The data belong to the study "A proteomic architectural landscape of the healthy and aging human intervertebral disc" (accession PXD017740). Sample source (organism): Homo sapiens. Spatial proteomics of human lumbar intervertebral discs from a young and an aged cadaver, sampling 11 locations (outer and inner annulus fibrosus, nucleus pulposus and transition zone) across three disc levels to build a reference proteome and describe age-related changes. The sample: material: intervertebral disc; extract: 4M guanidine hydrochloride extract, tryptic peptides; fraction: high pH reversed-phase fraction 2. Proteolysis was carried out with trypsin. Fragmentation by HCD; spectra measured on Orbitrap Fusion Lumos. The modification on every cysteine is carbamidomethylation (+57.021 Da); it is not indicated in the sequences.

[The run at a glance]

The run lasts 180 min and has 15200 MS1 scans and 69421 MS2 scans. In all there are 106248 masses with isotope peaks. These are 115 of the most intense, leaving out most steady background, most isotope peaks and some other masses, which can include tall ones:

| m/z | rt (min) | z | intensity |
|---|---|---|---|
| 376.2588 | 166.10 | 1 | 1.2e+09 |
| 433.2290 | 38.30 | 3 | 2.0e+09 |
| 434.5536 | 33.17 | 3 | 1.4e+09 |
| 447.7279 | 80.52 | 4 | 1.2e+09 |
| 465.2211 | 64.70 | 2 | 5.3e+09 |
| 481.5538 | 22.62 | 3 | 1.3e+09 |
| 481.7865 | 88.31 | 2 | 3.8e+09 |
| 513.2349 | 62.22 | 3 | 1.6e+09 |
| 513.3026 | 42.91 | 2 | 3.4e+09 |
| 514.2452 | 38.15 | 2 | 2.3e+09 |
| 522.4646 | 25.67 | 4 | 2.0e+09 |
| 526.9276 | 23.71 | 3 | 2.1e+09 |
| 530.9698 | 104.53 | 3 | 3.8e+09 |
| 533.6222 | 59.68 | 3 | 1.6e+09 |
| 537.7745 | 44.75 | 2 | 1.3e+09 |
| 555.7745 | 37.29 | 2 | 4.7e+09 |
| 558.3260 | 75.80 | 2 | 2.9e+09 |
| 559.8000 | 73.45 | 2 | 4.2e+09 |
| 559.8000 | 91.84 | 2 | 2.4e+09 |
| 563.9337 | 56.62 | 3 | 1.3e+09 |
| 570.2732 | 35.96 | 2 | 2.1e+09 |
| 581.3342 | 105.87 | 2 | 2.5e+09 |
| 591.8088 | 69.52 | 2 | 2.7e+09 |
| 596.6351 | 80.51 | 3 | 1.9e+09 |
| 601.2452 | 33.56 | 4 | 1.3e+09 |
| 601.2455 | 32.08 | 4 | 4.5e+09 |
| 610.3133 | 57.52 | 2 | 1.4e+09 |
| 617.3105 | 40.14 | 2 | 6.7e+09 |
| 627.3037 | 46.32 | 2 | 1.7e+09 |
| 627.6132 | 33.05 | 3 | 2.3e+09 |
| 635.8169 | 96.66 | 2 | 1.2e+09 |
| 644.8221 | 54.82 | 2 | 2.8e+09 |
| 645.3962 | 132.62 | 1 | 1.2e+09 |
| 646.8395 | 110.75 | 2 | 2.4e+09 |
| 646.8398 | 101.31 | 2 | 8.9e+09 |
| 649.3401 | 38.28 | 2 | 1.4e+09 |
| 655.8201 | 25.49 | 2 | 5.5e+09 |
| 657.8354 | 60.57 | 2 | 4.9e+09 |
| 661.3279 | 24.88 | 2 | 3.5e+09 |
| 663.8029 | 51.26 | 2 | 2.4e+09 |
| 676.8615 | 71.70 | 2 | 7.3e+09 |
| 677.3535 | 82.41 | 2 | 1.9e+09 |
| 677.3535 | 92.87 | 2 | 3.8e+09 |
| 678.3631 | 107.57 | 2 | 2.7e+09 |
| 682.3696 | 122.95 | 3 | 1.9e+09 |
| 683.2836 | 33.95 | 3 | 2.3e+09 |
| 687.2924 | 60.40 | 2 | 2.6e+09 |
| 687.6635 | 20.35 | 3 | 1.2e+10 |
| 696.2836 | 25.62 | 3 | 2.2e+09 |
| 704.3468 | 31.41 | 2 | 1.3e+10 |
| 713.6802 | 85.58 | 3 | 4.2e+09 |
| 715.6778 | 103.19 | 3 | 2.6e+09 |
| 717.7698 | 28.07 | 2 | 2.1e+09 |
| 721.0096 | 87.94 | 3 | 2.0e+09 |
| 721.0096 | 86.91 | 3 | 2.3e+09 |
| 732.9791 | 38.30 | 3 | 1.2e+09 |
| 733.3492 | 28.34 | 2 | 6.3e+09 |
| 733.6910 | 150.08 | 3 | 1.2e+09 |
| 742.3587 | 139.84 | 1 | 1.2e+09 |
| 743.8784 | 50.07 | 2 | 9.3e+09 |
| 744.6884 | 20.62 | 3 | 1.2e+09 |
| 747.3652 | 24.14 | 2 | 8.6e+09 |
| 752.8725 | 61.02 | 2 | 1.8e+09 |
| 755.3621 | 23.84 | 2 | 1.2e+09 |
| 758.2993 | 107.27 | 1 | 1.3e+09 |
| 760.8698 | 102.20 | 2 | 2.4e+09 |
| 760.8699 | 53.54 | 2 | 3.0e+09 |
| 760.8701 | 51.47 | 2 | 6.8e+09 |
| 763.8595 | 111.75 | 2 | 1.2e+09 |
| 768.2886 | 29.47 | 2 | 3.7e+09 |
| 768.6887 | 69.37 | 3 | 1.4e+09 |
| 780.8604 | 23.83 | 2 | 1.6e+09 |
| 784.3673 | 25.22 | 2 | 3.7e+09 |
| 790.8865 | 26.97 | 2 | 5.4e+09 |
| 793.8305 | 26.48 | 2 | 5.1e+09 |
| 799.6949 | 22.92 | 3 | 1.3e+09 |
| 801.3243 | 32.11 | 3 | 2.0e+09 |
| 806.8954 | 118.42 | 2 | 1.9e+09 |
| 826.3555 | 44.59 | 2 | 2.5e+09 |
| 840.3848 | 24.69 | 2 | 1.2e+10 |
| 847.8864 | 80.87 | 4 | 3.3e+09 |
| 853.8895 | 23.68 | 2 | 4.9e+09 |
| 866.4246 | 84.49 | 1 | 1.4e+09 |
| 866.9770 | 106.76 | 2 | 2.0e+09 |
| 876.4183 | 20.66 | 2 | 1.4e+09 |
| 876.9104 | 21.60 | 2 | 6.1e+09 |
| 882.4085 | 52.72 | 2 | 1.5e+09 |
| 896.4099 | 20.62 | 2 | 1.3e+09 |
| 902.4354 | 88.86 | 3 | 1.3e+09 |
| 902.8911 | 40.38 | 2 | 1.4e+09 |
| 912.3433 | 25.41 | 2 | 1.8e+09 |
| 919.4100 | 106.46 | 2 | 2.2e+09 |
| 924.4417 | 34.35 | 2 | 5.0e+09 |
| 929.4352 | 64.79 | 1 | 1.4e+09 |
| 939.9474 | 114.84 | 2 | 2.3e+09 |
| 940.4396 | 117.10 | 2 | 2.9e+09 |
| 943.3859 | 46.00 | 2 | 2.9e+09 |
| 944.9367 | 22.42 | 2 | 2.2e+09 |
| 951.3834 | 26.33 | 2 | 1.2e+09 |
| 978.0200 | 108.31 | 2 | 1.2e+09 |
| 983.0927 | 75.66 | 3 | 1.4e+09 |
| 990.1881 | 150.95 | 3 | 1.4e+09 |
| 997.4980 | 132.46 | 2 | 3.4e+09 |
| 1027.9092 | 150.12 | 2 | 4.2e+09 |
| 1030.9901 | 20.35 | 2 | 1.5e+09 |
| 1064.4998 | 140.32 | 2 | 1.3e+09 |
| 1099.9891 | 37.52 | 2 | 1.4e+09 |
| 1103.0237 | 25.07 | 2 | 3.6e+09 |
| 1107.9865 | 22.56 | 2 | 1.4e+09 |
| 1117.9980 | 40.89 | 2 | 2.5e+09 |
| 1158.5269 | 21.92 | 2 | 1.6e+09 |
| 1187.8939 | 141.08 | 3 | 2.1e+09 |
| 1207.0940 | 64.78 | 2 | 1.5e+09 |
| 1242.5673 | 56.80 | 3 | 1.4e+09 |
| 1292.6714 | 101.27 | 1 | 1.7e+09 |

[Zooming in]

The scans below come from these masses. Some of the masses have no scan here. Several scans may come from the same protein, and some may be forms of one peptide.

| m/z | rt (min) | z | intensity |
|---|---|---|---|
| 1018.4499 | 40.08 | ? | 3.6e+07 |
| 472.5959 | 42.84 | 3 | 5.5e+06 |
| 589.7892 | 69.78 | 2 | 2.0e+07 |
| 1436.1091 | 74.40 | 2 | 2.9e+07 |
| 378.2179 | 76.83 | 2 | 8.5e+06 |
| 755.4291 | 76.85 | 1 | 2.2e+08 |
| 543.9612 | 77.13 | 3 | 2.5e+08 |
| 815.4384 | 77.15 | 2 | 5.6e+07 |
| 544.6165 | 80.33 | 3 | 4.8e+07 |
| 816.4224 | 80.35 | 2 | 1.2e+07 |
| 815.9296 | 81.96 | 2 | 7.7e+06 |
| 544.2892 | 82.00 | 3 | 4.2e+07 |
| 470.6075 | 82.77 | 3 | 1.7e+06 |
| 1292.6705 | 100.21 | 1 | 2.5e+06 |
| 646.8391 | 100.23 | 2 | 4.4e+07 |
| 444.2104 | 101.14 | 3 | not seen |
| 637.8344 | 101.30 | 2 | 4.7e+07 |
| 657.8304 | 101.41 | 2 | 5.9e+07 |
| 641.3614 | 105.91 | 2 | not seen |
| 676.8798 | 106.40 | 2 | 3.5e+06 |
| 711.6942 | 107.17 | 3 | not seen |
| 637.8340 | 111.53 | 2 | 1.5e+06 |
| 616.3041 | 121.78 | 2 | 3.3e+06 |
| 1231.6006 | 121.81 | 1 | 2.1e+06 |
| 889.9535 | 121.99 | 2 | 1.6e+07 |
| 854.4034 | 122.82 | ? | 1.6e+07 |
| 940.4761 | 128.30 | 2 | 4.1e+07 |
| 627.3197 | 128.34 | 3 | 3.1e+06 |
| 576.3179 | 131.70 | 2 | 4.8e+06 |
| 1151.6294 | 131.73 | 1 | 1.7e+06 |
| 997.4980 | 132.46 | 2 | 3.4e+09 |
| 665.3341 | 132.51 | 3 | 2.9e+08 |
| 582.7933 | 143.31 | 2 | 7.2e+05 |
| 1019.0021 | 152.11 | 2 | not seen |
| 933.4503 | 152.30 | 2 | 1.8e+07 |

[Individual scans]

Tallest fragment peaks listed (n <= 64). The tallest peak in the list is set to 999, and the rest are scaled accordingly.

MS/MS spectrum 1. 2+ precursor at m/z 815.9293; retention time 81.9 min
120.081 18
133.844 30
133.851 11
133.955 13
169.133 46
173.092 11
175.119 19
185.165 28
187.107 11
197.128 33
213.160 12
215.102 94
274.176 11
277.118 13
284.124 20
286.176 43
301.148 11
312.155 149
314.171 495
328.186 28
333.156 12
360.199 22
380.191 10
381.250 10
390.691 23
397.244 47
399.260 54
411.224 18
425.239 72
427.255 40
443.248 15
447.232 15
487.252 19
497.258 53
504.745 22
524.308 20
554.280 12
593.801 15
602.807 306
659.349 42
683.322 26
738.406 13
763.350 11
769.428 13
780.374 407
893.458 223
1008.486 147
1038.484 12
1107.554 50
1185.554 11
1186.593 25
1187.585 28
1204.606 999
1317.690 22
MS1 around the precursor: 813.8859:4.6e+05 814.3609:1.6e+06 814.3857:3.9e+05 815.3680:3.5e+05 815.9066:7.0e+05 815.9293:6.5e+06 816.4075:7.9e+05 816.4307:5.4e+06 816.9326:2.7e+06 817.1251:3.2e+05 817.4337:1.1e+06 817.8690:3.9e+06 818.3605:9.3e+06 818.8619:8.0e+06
Likeliest peptide: VDVIPVN(deam)LPGEHGQR (0.99)
Source protein: Fibronectin (FN1, P02751)
Peak annotations:
169.13 int PV-CO
175.12 y1
185.17 int VI-CO
187.11 a2
197.13 int PV
213.16 int VI
215.10 b2
284.12 int PGE
286.18 a3
312.16 int PVN(deam)
314.17 b3
328.19 int DVI
360.20 y3
390.69 y7++
399.26 a4
425.24 int DVIP
427.26 b4
447.23 y8++
497.26 y4
504.75 y9++
524.31 b5
554.28 y10++
593.80 y11-H2O++
602.81 y11++
659.35 y12++
683.32 y6
738.41 b7
763.35 y7-NH3
780.37 y7
893.46 y8
1008.49 y9
1107.55 y10
1186.59 y11-H2O
1187.59 y11-NH3
1204.61 y11
1317.69 y12

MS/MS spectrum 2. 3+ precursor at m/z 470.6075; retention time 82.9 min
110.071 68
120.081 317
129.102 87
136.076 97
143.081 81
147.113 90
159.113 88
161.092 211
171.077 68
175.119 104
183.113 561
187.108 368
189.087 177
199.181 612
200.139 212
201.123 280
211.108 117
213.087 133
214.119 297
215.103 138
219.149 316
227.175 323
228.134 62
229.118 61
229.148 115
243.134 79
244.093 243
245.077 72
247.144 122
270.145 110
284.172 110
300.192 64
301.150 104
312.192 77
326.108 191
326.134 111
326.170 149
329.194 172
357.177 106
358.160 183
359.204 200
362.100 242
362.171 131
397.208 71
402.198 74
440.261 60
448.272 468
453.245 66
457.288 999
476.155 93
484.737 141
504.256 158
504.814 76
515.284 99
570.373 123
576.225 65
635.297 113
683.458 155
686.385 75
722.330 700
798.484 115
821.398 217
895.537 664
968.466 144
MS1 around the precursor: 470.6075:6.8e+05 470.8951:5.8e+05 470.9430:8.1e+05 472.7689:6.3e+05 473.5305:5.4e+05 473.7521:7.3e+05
Likeliest peptide: TSVNIPDLLPGRK (0.99)
Source protein: Fibronectin (FN1, P02751)
Peak annotations:
129.10 y1-H2O
147.11 y1
161.09 a2
171.08 b2-H2O
189.09 b2
229.15 y4++
270.15 b3-H2O
301.15 int SVN
326.17 int IPD
402.20 b4
440.26 y4-NH3
448.27 y8++
457.29 y4
504.81 y9++
515.28 b5
570.37 y5
683.46 y6
798.48 y7
895.54 y8

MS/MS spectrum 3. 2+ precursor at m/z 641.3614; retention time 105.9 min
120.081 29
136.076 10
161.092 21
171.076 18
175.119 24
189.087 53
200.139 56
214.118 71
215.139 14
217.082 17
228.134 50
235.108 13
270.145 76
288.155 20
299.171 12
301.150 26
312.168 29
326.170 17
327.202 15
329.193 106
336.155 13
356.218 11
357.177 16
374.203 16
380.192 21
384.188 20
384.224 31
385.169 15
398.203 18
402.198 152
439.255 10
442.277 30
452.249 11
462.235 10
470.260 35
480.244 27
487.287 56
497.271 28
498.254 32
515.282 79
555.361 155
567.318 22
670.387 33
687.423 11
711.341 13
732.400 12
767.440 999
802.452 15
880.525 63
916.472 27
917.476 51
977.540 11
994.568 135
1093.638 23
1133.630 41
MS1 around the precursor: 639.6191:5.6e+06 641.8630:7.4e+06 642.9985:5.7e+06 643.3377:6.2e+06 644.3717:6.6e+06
Against scan 2, the neutral mass is about 128.09 Da lighter. Shared peaks include scan 2's b2, b4 and b5. Shifted by that mass: that scan's y4 to 329.19 (y3 here), y5 to 442.28 (y4 here), y6 to 555.36 (y5 here), y7 to 670.39 (y6 here), y8 to 767.44 (y7 here).
Likeliest peptide: TSVNIPDLLPGR (0.99)
Source protein: Fibronectin (FN1, P02751)
Peak annotations:
161.09 a2
171.08 b2-H2O
175.12 y1
189.09 b2
200.14 int NI-CO
214.12 int VN
228.13 int NI
270.15 b3-H2O
288.16 b3
301.15 int SVN
312.17 y3-NH3
326.17 int IPD
327.20 int VNI
329.19 y3
374.20 a4
384.19 b4-H2O
384.22 y7++
385.17 b4-NH3
402.20 b4
439.26 int IPDL
442.28 y4
487.29 a5
497.27 b5-H2O
498.25 b5-NH3
515.28 b5
555.36 y5
670.39 y6
767.44 y7
880.53 y8
977.54 y9-NH3
994.57 y9
1093.64 y10

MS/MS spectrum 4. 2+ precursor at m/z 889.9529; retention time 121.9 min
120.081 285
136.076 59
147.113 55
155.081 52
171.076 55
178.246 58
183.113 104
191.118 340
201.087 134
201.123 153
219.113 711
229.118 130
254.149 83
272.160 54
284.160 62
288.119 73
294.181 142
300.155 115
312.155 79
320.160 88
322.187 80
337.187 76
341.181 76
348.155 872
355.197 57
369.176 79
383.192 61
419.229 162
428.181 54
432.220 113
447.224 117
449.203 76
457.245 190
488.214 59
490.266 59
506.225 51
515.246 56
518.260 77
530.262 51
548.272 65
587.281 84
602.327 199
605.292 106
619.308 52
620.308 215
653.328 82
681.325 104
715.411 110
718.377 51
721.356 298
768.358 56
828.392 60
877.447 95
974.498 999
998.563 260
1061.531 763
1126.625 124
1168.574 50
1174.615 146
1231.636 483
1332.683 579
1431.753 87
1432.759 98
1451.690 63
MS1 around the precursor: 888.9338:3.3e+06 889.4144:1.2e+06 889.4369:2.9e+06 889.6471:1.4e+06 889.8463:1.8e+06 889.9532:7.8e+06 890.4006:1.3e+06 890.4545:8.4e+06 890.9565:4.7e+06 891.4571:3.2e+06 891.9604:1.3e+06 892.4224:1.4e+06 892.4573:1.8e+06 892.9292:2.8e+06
Likeliest peptide: FAEVTGLSPGVTYYFK (0.99)
Source protein: Fibronectin (FN1, P02751)
Peak annotations:
120.08 immonium F
136.08 immonium Y
147.11 y1
155.08 int PG
183.11 int VT-H2O
191.12 a2
201.09 int AE
201.12 int VT
219.11 b2
229.12 int EV
254.15 int PGV
272.16 int TGL
294.18 y2
300.16 int AEV
320.16 a3
341.18 int SPGV
348.16 b3
355.20 int GLSP
419.23 a4
428.18 int TYY
447.22 b4
457.25 y3
518.26 int PGVTY
530.26 b5-H2O
548.27 b5
587.28 b6-H2O
605.29 b6
620.31 y4
681.33 int PGVTYY
718.38 b7
721.36 y5
877.45 y7
974.50 y8
1061.53 y9
1174.62 y10
1231.64 y11
1332.68 y12
1431.75 y13
1432.76 y13 iso1

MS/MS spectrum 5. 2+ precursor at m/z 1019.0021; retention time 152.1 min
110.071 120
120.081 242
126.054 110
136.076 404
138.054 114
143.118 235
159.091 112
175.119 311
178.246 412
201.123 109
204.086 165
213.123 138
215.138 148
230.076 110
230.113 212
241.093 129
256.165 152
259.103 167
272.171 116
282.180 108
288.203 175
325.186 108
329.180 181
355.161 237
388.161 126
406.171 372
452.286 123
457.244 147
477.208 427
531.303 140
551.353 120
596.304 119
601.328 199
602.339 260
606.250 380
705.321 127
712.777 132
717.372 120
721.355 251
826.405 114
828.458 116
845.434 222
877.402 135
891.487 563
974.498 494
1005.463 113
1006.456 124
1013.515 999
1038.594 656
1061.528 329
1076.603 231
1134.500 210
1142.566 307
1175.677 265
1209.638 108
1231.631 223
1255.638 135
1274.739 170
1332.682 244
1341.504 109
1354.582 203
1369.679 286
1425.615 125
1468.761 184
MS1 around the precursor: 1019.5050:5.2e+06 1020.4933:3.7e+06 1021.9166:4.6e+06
Compared with scan 4, this peptide measures about 258.10 Da heavier. Recurring here: that scan's y3, y5, y8, y9, y11 and y12. Moved by the same mass: that scan's b2 to 477.21 (b4 here), b3 to 606.25 (b5 here), b4 to 705.32 (b6 here).
Likeliest peptide: (carb)-NTFAEVTGLSPGVTYYFK (0.90)
Source protein: Fibronectin (FN1, P02751)
Peak annotations:
120.08 immonium F
136.08 immonium Y
241.09 b2-H2O
259.10 b2
388.16 b3-H2O
406.17 b3
457.24 y3
477.21 b4
606.25 b5
705.32 b6
721.36 y5
974.50 y8
1061.53 y9
1231.63 y11
1332.68 y12

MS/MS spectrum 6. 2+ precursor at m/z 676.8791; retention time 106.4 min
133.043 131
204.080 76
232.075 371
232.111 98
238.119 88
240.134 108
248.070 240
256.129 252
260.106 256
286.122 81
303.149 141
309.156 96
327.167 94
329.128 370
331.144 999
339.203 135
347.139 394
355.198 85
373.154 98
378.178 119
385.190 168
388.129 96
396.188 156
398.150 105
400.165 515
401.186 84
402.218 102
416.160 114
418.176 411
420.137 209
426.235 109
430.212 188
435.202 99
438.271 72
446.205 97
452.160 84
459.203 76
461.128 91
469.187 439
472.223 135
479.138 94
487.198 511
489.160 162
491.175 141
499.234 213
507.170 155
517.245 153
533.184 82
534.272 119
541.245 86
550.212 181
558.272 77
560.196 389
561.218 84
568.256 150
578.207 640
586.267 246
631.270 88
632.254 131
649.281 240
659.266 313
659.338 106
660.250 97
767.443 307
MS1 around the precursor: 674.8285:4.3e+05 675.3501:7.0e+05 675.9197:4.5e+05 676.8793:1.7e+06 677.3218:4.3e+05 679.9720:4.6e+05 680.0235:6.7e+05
Likeliest peptide: ATSVNIPDLLPGR (0.55)
Source protein: Fibronectin (FN1, P02751), if the peptide is right
Peak annotations:
767.44 y7

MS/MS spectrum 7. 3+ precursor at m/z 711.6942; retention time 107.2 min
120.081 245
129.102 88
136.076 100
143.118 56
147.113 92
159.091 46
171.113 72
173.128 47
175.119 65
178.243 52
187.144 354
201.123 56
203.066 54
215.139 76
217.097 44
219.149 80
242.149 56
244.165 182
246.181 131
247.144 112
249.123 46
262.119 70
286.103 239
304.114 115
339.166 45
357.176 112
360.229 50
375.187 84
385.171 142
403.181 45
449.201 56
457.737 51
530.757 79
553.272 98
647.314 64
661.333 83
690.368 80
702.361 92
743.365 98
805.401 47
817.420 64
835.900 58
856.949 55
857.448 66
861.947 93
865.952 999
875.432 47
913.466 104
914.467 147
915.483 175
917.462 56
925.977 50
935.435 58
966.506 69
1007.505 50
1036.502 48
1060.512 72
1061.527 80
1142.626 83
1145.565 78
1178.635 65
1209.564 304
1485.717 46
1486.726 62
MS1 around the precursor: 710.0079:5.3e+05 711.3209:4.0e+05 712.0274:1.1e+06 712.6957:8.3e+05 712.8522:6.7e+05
Likeliest peptide: SDTVPSPRDLQ(deam)FVEVTDVK (0.85)
Source protein: Fibronectin (FN1, P02751)
Peak annotations:
120.08 immonium F
129.10 y1-H2O
147.11 y1
203.07 b2
246.18 y2
286.10 b3-H2O
304.11 b3
375.19 a4
385.17 b4-H2O
403.18 b4
553.27 int PSPRD
690.37 y6
817.42 y14++
856.95 y15-H2O++
857.45 y15-H2O++ iso1
865.95 y15++
915.48 y16++
1178.64 y10

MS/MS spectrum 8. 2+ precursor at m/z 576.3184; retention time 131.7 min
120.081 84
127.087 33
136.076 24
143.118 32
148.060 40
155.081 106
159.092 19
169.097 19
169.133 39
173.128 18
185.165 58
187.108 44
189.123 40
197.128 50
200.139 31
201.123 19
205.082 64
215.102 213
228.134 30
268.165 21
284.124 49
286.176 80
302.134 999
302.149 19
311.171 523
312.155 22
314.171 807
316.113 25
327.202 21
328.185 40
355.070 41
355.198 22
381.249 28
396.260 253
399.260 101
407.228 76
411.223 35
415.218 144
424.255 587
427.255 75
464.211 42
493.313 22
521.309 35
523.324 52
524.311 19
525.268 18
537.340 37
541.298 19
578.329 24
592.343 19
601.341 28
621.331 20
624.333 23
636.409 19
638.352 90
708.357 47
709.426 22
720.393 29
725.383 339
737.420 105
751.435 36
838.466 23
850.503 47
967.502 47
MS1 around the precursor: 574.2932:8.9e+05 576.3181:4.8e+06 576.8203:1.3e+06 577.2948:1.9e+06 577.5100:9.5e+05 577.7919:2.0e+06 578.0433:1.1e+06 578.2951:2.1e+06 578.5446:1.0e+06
Relative to scan 1, the neutral mass is about 479.22 Da lighter. Shared peaks include that scan's b2, b3, b4 and b5. Moved by the same mass: that scan's y11 to 725.38 (y7 here), y12 to 838.47 (y8 here).
Likeliest peptide: VDVIPVNLPGE (0.98)
Source protein: Fibronectin (FN1, P02751)
Peak annotations:
127.09 int PG-CO
148.06 y1
155.08 int PG
169.13 int PV-CO
187.11 a2
197.13 int PV
200.14 int NL-CO
205.08 y2
215.10 b2
228.13 int NL
268.17 int LPG
284.12 y3-H2O
286.18 a3
302.13 y3
311.17 int PVN
314.17 b3
327.20 int VNL
328.19 int DVI
399.26 a4
415.22 y4
424.26 int IPVN
427.26 b4
521.31 int PVNLP
524.31 b5
578.33 int PVNLPG
708.36 y7-NH3
709.43 a7
720.39 b7-NH3
725.38 y7
737.42 b7
838.47 y8
850.50 b8

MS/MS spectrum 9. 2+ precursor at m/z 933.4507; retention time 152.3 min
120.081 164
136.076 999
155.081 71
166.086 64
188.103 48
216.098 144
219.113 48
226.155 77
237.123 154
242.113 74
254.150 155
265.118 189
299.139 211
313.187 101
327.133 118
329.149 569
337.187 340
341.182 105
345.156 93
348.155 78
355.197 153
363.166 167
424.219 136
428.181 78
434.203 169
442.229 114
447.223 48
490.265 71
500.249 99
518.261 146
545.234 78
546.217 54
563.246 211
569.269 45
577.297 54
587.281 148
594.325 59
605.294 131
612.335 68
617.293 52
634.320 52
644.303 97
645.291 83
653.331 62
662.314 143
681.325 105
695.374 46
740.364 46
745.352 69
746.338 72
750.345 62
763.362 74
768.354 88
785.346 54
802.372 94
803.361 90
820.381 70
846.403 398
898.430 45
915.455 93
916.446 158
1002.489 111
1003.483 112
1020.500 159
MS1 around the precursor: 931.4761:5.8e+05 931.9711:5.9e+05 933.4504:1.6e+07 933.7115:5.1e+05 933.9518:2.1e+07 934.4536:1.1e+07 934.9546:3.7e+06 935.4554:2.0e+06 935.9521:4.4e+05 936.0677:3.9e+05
Likeliest peptide: NTFAEVTGLSPGVTYYF (0.99)
Source protein: Fibronectin (FN1, P02751)
Peak annotations:
120.08 immonium F
136.08 immonium Y
155.08 int PG
166.09 y1
188.10 a2
216.10 b2
219.11 int FA
237.12 int TY-CO
242.11 int SPG
254.15 int PGV
265.12 int TY
299.14 int YY-CO
327.13 int YY
329.15 y2
341.18 int SPGV
345.16 b3-H2O
348.16 int FAE
355.20 int GLSP
363.17 b3
428.18 int TYY
434.20 b4
447.22 int FAEV
518.26 int PGVTY
545.23 b5-H2O
546.22 b5-NH3
563.25 b5
634.32 a6
644.30 b6-H2O
645.29 b6-NH3
662.31 b6
681.33 int PGVTYY
745.35 b7-H2O
746.34 b7-NH3
763.36 b7
802.37 b8-H2O
803.36 b8-NH3
820.38 b8
846.40 y7
915.46 b9-H2O
916.45 b9-NH3
1002.49 b10-H2O
1003.48 b10-H2O iso1
1020.50 b10

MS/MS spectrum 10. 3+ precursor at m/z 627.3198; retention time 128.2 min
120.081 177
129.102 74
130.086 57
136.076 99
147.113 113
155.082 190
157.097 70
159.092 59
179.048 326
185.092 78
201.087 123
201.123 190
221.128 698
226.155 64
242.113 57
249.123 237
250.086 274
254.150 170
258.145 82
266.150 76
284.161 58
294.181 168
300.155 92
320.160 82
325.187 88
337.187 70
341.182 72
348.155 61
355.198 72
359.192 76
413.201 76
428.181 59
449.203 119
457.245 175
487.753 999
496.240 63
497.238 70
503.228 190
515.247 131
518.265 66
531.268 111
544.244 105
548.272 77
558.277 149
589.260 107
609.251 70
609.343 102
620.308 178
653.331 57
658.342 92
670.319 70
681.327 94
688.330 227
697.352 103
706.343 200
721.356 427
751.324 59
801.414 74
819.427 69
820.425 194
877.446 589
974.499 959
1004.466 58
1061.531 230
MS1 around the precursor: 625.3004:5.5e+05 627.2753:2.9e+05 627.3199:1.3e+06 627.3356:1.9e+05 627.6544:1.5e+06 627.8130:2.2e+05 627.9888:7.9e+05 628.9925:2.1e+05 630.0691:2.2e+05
Compared with scan 4, the neutral mass is about 101.05 Da heavier. Shared peaks include that scan's y1, y2, y3, y4, y5, y7, y8 and y9. Moved by the same mass: scan 4's b2 to 320.16 (b3 here), b3 to 449.20 (b4 here), b4 to 548.27 (b5 here), b6 to 706.34 (b7 here), b7 to 819.43 (b8 here).
Likeliest peptide: TFAEVTGLSPGVTYYFK (0.99)
Source protein: Fibronectin (FN1, P02751)
Peak annotations:
120.08 immonium F
129.10 y1-H2O
130.09 y1-NH3
136.08 immonium Y
147.11 y1
155.08 int PG
157.10 int GV
185.09 int SP
201.09 int AE
201.12 int VT
221.13 a2
242.11 int SPG
249.12 b2
254.15 int PGV
258.15 int VTG
294.18 y2
300.16 int AEV
320.16 b3
341.18 int SPGV
348.16 int FAE
355.20 int GLSP
359.19 int TGLS
428.18 int TYY
449.20 b4
457.25 y3
487.75 y8++
518.27 int PGVTY
531.27 y9++
548.27 b5
620.31 y4
681.33 int PGVTYY
688.33 b7-H2O
706.34 b7
721.36 y5
801.41 b8-H2O
819.43 b8
820.43 y6
877.45 y7
974.50 y8
1061.53 y9

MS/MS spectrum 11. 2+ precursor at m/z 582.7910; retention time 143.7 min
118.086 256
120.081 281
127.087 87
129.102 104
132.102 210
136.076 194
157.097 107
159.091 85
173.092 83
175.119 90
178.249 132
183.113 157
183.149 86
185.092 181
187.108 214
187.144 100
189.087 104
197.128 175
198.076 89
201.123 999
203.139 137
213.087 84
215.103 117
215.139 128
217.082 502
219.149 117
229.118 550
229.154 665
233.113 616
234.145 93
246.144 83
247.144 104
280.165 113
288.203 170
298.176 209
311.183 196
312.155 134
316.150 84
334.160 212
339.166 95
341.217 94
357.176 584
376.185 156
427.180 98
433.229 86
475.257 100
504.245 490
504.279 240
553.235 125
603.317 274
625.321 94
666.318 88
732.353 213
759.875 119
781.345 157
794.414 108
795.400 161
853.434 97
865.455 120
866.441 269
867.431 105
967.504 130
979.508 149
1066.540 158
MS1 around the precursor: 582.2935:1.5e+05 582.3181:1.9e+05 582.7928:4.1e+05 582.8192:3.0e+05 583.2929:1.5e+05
Likeliest peptide: DLQFVEVTDV (0.99)
Source protein: Fibronectin (FN1, P02751)
Peak annotations:
118.09 y1
120.08 immonium F
201.12 a2
215.10 y2-H2O
229.12 b2
233.11 y2
316.15 y3-H2O
334.16 y3
339.17 b3-H2O
357.18 b3
376.19 int FVE
433.23 y4
475.26 int FVEV
504.25 b4
603.32 b5
732.35 b6

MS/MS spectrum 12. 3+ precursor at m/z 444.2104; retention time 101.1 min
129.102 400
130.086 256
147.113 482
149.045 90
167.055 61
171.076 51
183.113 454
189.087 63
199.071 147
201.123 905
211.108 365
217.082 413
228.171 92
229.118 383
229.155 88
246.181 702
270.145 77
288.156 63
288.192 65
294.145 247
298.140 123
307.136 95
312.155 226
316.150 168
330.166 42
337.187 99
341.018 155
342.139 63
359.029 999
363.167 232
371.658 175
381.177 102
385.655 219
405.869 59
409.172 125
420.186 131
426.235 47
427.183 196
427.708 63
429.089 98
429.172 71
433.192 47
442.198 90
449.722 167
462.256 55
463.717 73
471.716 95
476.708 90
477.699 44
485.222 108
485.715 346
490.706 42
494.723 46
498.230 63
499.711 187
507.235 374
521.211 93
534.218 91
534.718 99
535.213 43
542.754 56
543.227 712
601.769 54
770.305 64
Likeliest peptide: DLQFVEVTDVK with a calcium ion in place of two protons (+37.947 Da); the site is not settled (0.90)
Source protein: Fibronectin (FN1, P02751)
Peak annotations:
129.10 y1-H2O
130.09 y1-NH3
147.11 y1
201.12 a2
211.11 b2-H2O
228.17 y2-H2O
229.12 b2
229.16 y2-NH3
246.18 y2
298.14 int VTD-H2O
316.15 int VTD
405.87 y10+++
462.26 y4
542.75 y9-H2O++
770.31 b6

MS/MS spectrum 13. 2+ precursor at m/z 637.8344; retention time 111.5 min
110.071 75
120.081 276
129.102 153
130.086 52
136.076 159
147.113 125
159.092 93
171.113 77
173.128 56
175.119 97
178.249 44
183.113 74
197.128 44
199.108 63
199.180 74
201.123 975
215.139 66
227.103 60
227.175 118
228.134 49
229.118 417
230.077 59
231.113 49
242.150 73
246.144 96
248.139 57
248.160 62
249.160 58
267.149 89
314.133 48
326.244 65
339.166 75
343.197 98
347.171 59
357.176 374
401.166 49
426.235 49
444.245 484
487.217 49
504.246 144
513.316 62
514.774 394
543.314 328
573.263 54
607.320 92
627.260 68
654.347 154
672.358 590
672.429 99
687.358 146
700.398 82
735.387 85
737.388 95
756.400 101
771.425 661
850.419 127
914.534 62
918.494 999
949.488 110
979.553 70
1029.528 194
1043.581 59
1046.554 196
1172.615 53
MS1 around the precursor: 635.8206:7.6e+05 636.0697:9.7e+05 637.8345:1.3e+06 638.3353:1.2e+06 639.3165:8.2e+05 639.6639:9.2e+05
Relative to scan 11, the neutral mass is about 110.09 Da heavier. Shared peaks include that scan's b2, b3 and b4. Shifted by that mass: that scan's y2 to 343.20 (y3 here), y3 to 444.25 (y4 here), y4 to 543.31 (y5 here).
Likeliest peptide: DLQFVEVTD(-h2o)VK (0.75); or DLQFVEVT(-h2o)DVK (0.10)
Same sequence; the site is what is uncertain.
Source protein: Fibronectin (FN1, P02751)
Peak annotations (first sequence):
120.08 immonium F
129.10 y1-H2O
130.09 y1-NH3
147.11 y1
201.12 a2
229.12 b2
242.15 int LQ
339.17 b3-H2O
343.20 y3
357.18 b3
426.24 y4-H2O
444.25 y4
487.22 b4-NH3
504.25 b4
514.77 y9-H2O++
543.31 y5
654.35 y6-H2O
672.36 y6
771.43 y7
918.49 y8
1029.53 y9-NH3
1046.55 y9

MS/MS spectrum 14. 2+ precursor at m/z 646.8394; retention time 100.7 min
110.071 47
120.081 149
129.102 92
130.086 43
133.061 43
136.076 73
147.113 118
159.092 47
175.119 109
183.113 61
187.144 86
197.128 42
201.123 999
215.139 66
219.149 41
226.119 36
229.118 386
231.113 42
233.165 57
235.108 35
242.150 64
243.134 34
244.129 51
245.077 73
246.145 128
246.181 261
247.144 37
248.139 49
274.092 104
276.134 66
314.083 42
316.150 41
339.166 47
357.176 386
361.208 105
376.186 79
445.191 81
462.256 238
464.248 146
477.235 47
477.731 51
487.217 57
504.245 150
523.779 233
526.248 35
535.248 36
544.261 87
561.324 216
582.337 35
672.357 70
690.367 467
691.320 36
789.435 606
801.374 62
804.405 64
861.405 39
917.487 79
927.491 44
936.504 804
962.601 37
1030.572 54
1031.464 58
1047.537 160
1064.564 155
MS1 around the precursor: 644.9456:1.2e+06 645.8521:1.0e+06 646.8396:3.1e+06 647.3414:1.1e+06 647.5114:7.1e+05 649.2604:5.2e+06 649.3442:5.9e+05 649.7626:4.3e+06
Compared with scan 12, the neutral mass is about 37.95 Da lighter. The peaks in common include scan 12's b2, y1, y2 and y4.
Likeliest peptide: DLQFVEVTDVK (0.99)
Source protein: Fibronectin (FN1, P02751)
Peak annotations:
120.08 immonium F
129.10 y1-H2O
130.09 y1-NH3
147.11 y1
201.12 a2
219.15 int FV-CO
229.12 b2
242.15 int LQ
246.18 y2
247.14 int FV
248.14 int QF-CO
276.13 int QF
316.15 int VTD
339.17 b3-H2O
357.18 b3
361.21 y3
376.19 int FVE
445.19 int EVTD
462.26 y4
487.22 b4-NH3
504.25 b4
523.78 y9-H2O++
561.32 y5
672.36 y6-H2O
690.37 y6
789.44 y7
936.50 y8
1047.54 y9-NH3
1064.56 y9

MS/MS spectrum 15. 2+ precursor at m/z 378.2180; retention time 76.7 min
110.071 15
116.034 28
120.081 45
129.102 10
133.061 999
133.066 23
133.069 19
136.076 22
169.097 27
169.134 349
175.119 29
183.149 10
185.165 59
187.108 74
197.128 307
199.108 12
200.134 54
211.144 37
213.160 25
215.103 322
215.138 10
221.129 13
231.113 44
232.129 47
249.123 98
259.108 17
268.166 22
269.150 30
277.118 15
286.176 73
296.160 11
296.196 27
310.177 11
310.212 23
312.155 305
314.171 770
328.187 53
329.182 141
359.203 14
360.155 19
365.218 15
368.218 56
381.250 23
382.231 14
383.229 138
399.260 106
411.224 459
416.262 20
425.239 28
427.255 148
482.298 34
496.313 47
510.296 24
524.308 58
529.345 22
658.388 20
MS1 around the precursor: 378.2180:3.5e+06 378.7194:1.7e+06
Relative to scan 8, the neutral mass is about 396.20 Da lighter. Recurring here: that scan's b2, b3, b4 and b5. Moved by the same mass: that scan's y7 to 329.18 (y3 here).
Likeliest peptide: VDVIPVN (0.95)
Source protein: Fibronectin (FN1, P02751)
Peak annotations:
116.03 y1-NH3
133.06 y1
169.13 int PV-CO
183.15 int IP-CO
185.17 int VI-CO
187.11 a2
197.13 int PV
211.14 int IP
213.16 int VI
215.10 b2
232.13 y2
286.18 a3
296.16 b3-H2O
310.21 int VIP
312.16 y3-NH3
314.17 b3
328.19 int DVI
329.18 y3
399.26 a4
425.24 y4-NH3
427.26 b4
496.31 a5
524.31 b5

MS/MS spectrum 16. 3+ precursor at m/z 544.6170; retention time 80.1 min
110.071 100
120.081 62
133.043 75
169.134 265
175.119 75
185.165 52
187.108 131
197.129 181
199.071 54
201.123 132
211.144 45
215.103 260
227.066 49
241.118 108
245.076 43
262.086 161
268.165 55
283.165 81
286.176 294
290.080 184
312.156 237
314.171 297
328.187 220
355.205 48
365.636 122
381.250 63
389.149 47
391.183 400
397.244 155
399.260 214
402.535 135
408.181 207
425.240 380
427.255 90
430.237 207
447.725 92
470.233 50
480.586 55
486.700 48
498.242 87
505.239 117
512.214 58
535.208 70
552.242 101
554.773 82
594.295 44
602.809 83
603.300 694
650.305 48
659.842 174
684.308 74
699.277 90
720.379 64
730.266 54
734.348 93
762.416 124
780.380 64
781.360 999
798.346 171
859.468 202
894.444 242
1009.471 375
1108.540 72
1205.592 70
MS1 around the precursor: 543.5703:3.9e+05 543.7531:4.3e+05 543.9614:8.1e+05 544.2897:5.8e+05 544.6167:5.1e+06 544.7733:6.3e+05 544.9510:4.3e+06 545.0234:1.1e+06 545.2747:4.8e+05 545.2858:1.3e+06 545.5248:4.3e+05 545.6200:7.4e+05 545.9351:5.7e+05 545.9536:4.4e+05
Against scan 1, this peptide measures about 0.99 Da heavier. Recurring here: scan 1's b2, b3, b4 and y1. Shifted by that mass, divided by the ion's charge: that scan's y4 to 498.24, y6 to 684.31, y7 to 781.36, y7++ to 391.18, y8 to 894.44.
Likeliest peptide: VDVIPVN(deam)LPGEHGQ(deam)R (0.99)
Source protein: Fibronectin (FN1, P02751)
Peak annotations:
110.07 immonium H
169.13 int PV-CO
175.12 y1
187.11 a2
197.13 int PV
211.14 int IP
215.10 b2
268.17 int LPG
286.18 a3
312.16 int PVN(deam)
314.17 b3
328.19 int DVI
391.18 y7++
399.26 a4
425.24 int DVIP
427.26 b4
447.73 y8++
498.24 y4
505.24 y9++
554.77 y10++
594.30 y11-H2O++
603.30 y11++
659.84 y12++
684.31 y6
781.36 y7
894.44 y8
1009.47 y9
1108.54 y10
1205.59 y11

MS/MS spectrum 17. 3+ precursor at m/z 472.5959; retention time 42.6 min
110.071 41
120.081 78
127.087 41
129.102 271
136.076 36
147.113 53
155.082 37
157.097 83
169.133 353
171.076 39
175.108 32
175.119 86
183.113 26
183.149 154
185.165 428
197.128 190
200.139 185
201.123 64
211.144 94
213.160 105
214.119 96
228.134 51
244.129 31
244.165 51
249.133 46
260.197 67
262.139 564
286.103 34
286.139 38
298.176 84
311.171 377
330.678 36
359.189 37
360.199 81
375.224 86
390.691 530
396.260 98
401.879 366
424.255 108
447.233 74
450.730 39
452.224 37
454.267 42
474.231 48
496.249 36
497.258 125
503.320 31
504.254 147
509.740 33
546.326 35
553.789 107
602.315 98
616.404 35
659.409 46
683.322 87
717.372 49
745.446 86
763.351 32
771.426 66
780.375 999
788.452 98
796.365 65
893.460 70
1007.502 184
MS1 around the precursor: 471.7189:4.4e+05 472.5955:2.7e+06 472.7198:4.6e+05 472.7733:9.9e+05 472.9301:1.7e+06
Compared with scan 1, the neutral mass is about 215.08 Da lighter. Recurring here: that scan's y1, y3, y4, y6, y7, y7++, y8 and y8++.
Likeliest peptide: VIPVNLPGEHGQR (0.99)
Source protein: Fibronectin (FN1, P02751)
Peak annotations:
110.07 immonium H
127.09 int PG-CO
155.08 int PG
169.13 int PV-CO
175.12 y1
183.15 int IP-CO
185.17 a2
197.13 int PV
200.14 int NL-CO
211.14 int IP
213.16 b2
214.12 int VN
228.13 int NL
249.13 y4++
311.17 int PVN
360.20 y3
390.69 y7++
401.88 y11+++
424.26 int IPVN
447.23 y8++
497.26 y4
504.25 y9++
553.79 y10++
602.32 y11++
683.32 y6
763.35 y7-NH3
780.38 y7
893.46 y8
1007.50 y9

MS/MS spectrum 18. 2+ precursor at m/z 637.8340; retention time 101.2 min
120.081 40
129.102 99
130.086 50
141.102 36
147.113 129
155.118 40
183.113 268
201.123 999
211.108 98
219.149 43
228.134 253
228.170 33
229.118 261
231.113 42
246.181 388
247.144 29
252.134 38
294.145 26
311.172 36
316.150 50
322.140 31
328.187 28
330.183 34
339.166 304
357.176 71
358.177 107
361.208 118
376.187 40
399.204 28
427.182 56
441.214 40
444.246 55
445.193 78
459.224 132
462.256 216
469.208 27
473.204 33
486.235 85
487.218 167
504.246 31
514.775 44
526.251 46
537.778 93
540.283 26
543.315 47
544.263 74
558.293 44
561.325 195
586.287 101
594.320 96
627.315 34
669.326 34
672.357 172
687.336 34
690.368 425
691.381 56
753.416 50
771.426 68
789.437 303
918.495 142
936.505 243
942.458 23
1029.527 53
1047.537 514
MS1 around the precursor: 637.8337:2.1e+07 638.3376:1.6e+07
Against scan 14, the neutral mass is about 18.01 Da lighter. Shared peaks include that scan's y1, y2, y3, y4, y5, y6, y7 and y8. Shifted by that mass: that scan's b2 to 211.11, b3 to 339.17, b4 to 486.24.
Likeliest peptide: D(-h2o)LQFVEVTDVK (0.60); or DLQFVE(-h2o)VTDVK (0.15)
Same sequence; the site is what is uncertain.
Source protein: Fibronectin (FN1, P02751), if the peptide is right
Peak annotations (first sequence):
120.08 immonium F
129.10 y1-H2O
130.09 y1-NH3
147.11 y1
183.11 a2
201.12 int VT
211.11 b2
219.15 int FV-CO
228.17 y2-H2O
229.12 int VE
246.18 y2
247.14 int FV
311.17 a3
316.15 int VTD
322.14 b3-NH3
328.19 int VEV
339.17 b3
358.18 int FVE-H2O
361.21 y3
376.19 int FVE
444.25 y4-H2O
445.19 int EVTD
462.26 y4
469.21 b4-NH3
486.24 b4
504.25 int QFVE
543.32 y5-H2O
561.33 y5
672.36 y6-H2O
690.37 y6
771.43 y7-H2O
789.44 y7
918.50 y8-H2O
936.51 y8
1047.54 y9-NH3

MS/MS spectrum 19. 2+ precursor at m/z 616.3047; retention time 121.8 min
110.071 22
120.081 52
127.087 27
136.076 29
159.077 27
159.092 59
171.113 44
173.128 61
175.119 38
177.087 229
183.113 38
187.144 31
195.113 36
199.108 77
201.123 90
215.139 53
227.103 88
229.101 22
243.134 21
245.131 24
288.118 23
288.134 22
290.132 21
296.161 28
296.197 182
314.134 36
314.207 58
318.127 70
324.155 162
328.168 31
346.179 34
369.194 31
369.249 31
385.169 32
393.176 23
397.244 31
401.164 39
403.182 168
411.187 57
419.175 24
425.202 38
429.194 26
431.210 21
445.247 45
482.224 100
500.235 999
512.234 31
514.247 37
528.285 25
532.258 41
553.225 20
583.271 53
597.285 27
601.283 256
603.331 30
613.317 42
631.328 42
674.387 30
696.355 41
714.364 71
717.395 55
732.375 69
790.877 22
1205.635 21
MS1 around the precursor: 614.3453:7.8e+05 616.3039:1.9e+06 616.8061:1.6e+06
Likeliest peptide: VTIMWTPPESA (0.99)
Source protein: Fibronectin (FN1, P02751)
Peak annotations:
159.08 y2-H2O
159.09 immonium W
171.11 int TP-CO
173.13 a2
177.09 y2
183.11 b2-H2O
187.14 int TI-CO
195.11 int PP
199.11 int TP
201.12 b2
215.14 int TI
227.10 int PE
245.13 int IM
288.12 y3-H2O
288.13 int WT
290.13 int MW-CO
296.16 int TPP
296.20 b3-H2O
314.13 int PES
314.21 b3
318.13 int MW
324.16 int PPE
328.17 int TIM-H2O
346.18 int TIM
385.17 y4-H2O
401.16 int MWT-H2O
403.18 y4
411.19 int PPES
419.18 int MWT
425.20 int TPPE
431.21 int IMW
445.25 b4
482.22 y5-H2O
500.24 y5
532.26 int TIMW
583.27 y6-H2O
601.28 y6
603.33 a5
613.32 b5-H2O
631.33 b5
714.36 b6-H2O
732.38 b6

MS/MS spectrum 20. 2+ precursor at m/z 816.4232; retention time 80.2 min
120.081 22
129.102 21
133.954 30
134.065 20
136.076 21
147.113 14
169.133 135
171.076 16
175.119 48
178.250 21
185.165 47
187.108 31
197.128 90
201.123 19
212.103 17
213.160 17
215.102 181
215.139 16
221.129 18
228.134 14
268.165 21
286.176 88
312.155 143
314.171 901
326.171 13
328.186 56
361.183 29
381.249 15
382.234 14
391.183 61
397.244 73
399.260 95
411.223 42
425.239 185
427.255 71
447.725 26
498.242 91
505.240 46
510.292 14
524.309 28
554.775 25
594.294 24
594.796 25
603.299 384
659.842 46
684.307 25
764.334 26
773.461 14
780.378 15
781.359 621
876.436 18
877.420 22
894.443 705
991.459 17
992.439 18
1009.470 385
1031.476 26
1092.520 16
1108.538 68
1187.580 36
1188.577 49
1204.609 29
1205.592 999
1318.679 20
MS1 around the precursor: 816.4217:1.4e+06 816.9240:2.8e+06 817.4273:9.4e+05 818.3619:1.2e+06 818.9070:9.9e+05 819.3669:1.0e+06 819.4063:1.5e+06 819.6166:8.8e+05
The same neutral mass as scan 16, in a different charge state and at about the same time. The peaks in common include that scan's y8++, y9, y9++, y10, y10++, y11, y11++ and y12++.
Likeliest peptide: VDVIPVN(deam)LPGEHGQ(deam)R (0.99)
Source protein: Fibronectin (FN1, P02751)
Peak annotations:
169.13 int PV-CO
175.12 y1
185.17 int VI-CO
187.11 a2
197.13 int PV
213.16 int VI
215.10 b2
268.17 int LPG
286.18 a3
312.16 int PVN(deam)
314.17 b3
326.17 int N(deam)LP
328.19 int DVI
361.18 y3
391.18 y7++
399.26 a4
425.24 int DVIP
427.26 b4
447.73 y8++
498.24 y4
505.24 y9++
524.31 b5
554.78 y10++
594.29 y11-H2O++
594.80 y11-H2O++ iso1
603.30 y11++
659.84 y12++
684.31 y6
764.33 y7-NH3
781.36 y7
876.44 y8-H2O
877.42 y8-NH3
894.44 y8
991.46 y9-H2O
992.44 y9-NH3
1009.47 y9
1108.54 y10
1187.58 y11-H2O
1188.58 y11-H2O iso1
1205.59 y11
1318.68 y12

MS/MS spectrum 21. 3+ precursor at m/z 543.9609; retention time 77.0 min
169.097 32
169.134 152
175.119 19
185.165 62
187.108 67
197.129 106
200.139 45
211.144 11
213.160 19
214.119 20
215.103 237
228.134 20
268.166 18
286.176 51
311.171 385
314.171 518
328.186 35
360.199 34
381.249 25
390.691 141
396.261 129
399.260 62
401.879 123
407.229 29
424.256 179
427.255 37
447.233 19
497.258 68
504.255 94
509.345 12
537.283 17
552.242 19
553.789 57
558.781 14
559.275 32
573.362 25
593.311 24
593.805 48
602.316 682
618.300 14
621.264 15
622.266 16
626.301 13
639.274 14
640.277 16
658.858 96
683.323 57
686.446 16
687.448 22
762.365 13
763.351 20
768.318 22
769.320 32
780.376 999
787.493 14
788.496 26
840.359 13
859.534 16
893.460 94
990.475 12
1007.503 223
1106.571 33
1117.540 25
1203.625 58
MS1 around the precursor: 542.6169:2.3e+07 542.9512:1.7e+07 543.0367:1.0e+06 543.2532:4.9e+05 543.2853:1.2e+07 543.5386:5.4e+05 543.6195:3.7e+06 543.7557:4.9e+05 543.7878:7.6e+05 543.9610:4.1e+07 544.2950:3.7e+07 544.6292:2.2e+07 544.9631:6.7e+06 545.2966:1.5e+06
Compared with scan 1, this peptide measures about 0.98 Da lighter. Shared peaks include that scan's y1, y3, y4, y6, y7, y7++, y8 and y8++. Moved by the same mass, divided by the ion's charge: scan 1's y9 to 1007.50, y9++ to 504.26, y10 to 1106.57, y10++ to 553.79, y11 to 1203.63.
Likeliest peptide: VDVIPVNLPGEHGQR (0.99)
Source protein: Fibronectin (FN1, P02751)
Peak annotations:
169.13 int PV-CO
175.12 y1
185.17 int VI-CO
187.11 a2
197.13 int PV
200.14 int NL-CO
211.14 int IP
213.16 int VI
214.12 int VN
215.10 b2
228.13 int NL
268.17 int LPG
286.18 a3
311.17 int PVN
314.17 b3
328.19 int DVI
360.20 y3
390.69 y7++
399.26 a4
424.26 int IPVN
427.26 b4
447.23 y8++
497.26 y4
504.26 y9++
553.79 y10++
593.31 y11-H2O++
593.81 y11-NH3++
602.32 y11++
626.30 y5
658.86 y12++
683.32 y6
762.37 y7-H2O
763.35 y7-NH3
780.38 y7
893.46 y8
990.48 y9-NH3
1007.50 y9
1106.57 y10
1203.63 y11

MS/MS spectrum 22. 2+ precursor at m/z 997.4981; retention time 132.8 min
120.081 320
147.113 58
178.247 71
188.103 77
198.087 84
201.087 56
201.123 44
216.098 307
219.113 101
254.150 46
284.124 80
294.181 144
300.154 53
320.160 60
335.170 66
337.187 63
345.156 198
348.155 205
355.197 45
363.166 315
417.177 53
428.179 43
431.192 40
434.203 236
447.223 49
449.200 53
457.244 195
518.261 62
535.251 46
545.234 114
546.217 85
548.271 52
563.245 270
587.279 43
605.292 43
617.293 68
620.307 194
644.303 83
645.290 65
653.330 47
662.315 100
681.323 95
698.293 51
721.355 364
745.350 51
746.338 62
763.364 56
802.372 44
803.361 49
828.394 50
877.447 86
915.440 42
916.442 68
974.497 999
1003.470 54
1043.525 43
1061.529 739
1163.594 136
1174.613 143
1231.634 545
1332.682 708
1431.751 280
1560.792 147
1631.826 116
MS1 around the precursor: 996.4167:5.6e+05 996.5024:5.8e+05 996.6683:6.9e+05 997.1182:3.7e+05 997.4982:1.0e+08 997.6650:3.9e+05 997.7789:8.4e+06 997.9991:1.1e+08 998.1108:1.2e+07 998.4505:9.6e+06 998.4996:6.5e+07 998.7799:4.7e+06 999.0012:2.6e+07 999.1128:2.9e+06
Against scan 5, this peptide measures about 43.01 Da lighter. The peaks in common include that scan's y3, y5, y8, y9, y11 and y12. Shifted by that mass: scan 5's b2 to 216.10, b3 to 363.17, b4 to 434.20, b5 to 563.25, b6 to 662.32.
Likeliest peptide: NTFAEVTGLSPGVTYYFK (0.99)
Source protein: Fibronectin (FN1, P02751)
Peak annotations:
120.08 immonium F
147.11 y1
188.10 a2
198.09 b2-H2O
201.09 int AE
201.12 int VT
216.10 b2
219.11 int FA
254.15 int PGV
294.18 y2
300.15 int AEV
320.16 int TFA
335.17 a3
345.16 b3-H2O
348.16 int FAE
355.20 int GLSP
363.17 b3
417.18 b4-NH3
428.18 int TYY
434.20 b4
447.22 int FAEV
449.20 int TFAE
457.24 y3
518.26 int PGVTY
535.25 a5
545.23 b5-H2O
546.22 b5-NH3
563.25 b5
620.31 y4
644.30 b6-H2O
645.29 b6-NH3
662.32 b6
681.32 int PGVTYY
721.36 y5
745.35 b7-H2O
746.34 b7-NH3
763.36 b7
802.37 b8-H2O
803.36 b8-NH3
877.45 y7
916.44 b9-NH3
974.50 y8
1003.47 b10-NH3
1043.53 y9-H2O
1061.53 y9
1174.61 y10
1231.63 y11
1332.68 y12
1431.75 y13
1560.79 y14
1631.83 y15

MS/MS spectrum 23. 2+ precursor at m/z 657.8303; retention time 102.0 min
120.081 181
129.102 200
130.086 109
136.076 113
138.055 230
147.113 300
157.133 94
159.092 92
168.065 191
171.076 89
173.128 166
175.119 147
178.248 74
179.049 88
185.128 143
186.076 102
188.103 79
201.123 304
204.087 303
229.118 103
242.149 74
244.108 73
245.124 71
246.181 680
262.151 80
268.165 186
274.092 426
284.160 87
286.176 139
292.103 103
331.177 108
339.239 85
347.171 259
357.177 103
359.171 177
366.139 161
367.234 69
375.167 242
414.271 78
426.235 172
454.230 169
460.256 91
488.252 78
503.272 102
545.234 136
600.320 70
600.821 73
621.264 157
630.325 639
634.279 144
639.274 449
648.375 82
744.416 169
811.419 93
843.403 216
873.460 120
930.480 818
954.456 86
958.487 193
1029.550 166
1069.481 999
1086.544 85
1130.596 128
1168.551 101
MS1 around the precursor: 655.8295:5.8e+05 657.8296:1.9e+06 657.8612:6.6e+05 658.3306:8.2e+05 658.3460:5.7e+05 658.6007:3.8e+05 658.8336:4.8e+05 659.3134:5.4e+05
Relative to scan 14, this peptide measures about 21.98 Da heavier. Recurring here: scan 14's b2, b3, y1 and y2. Moved by the same mass: that scan's y7 to 811.42, y8 to 958.49, y9 to 1086.54.
Likeliest peptide: DLQFVEVTDVK with a sodium ion in place of a proton (+21.982 Da); the site is not settled (0.90)
Source protein: Fibronectin (FN1, P02751)
Peak annotations:
120.08 immonium F
129.10 y1-H2O
130.09 y1-NH3
147.11 y1
201.12 a2
229.12 b2
246.18 y2
357.18 b3
600.32 y10++
600.82 y10++ iso1
811.42 y7
954.46 b8
958.49 y8
1069.48 b9
1086.54 y9
1168.55 b10

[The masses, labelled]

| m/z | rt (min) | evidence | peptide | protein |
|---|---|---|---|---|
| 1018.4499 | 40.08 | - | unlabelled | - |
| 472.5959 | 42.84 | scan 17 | VIPVNLPGEHGQR | FN1 |
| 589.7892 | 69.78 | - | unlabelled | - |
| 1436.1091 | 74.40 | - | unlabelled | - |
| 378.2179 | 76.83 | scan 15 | VDVIPVN | FN1 |
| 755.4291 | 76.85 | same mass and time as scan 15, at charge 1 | VDVIPVN | FN1 |
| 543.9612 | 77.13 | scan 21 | VDVIPVNLPGEHGQR | FN1 |
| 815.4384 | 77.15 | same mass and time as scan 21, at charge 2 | VDVIPVNLPGEHGQR | FN1 |
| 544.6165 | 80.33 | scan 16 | VDVIPVN(deam)LPGEHGQ(deam)R | FN1 |
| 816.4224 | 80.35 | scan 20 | VDVIPVN(deam)LPGEHGQ(deam)R | FN1 |
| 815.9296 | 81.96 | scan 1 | VDVIPVN(deam)LPGEHGQR | FN1 |
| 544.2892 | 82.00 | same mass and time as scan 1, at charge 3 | VDVIPVN(deam)LPGEHGQR | FN1 |
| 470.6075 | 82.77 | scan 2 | TSVNIPDLLPGRK | FN1 |
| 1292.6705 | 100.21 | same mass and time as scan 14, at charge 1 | DLQFVEVTDVK | FN1 |
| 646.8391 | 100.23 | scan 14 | DLQFVEVTDVK | FN1 |
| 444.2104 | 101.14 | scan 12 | DLQFVEVTDVK with a calcium ion in place of two protons (+37.947 Da) (unlocalised) | FN1 |
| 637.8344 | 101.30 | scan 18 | D(-h2o)LQFVEVTDVK (uncertain) | FN1, if the peptide is right |
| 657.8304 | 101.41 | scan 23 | DLQFVEVTDVK, carrying a sodium ion in place of a proton (+21.982 Da) at an undetermined site | FN1 |
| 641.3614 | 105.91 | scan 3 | TSVNIPDLLPGR | FN1 |
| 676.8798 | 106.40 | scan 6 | ATSVNIPDLLPGR (uncertain) | FN1, if the peptide is right |
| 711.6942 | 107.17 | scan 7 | SDTVPSPRDLQ(deam)FVEVTDVK | FN1 |
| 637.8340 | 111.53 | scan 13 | DLQFVEVTD(-h2o)VK (site uncertain) | FN1 |
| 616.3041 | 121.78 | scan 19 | VTIMWTPPESA | FN1 |
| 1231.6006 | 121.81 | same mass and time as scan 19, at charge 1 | VTIMWTPPESA | FN1 |
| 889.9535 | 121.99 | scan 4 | FAEVTGLSPGVTYYFK | FN1 |
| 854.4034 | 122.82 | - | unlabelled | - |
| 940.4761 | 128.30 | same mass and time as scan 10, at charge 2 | TFAEVTGLSPGVTYYFK | FN1 |
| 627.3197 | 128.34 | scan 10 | TFAEVTGLSPGVTYYFK | FN1 |
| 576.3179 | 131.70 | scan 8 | VDVIPVNLPGE | FN1 |
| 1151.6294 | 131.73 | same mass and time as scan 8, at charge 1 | VDVIPVNLPGE | FN1 |
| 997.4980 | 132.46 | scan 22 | NTFAEVTGLSPGVTYYFK | FN1 |
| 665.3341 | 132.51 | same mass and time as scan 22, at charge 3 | NTFAEVTGLSPGVTYYFK | FN1 |
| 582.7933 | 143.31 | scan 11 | DLQFVEVTDV | FN1 |
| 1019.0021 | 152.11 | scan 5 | (carb)-NTFAEVTGLSPGVTYYFK | FN1 |
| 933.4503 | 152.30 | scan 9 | NTFAEVTGLSPGVTYYF | FN1 |

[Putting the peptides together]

- Scans 1, 2, 3, 4, 5, 7, 8, 9, 10, 11, 12, 13, 14, 15, 16, 17, 19, 20, 21, 22 and 23: 14 peptides of Fibronectin (FN1, P02751). These scans cover residues 773-785, 904-933, 939-953 and 959-976 of its 2477 residues. Scans 6 and 18 may belong here too.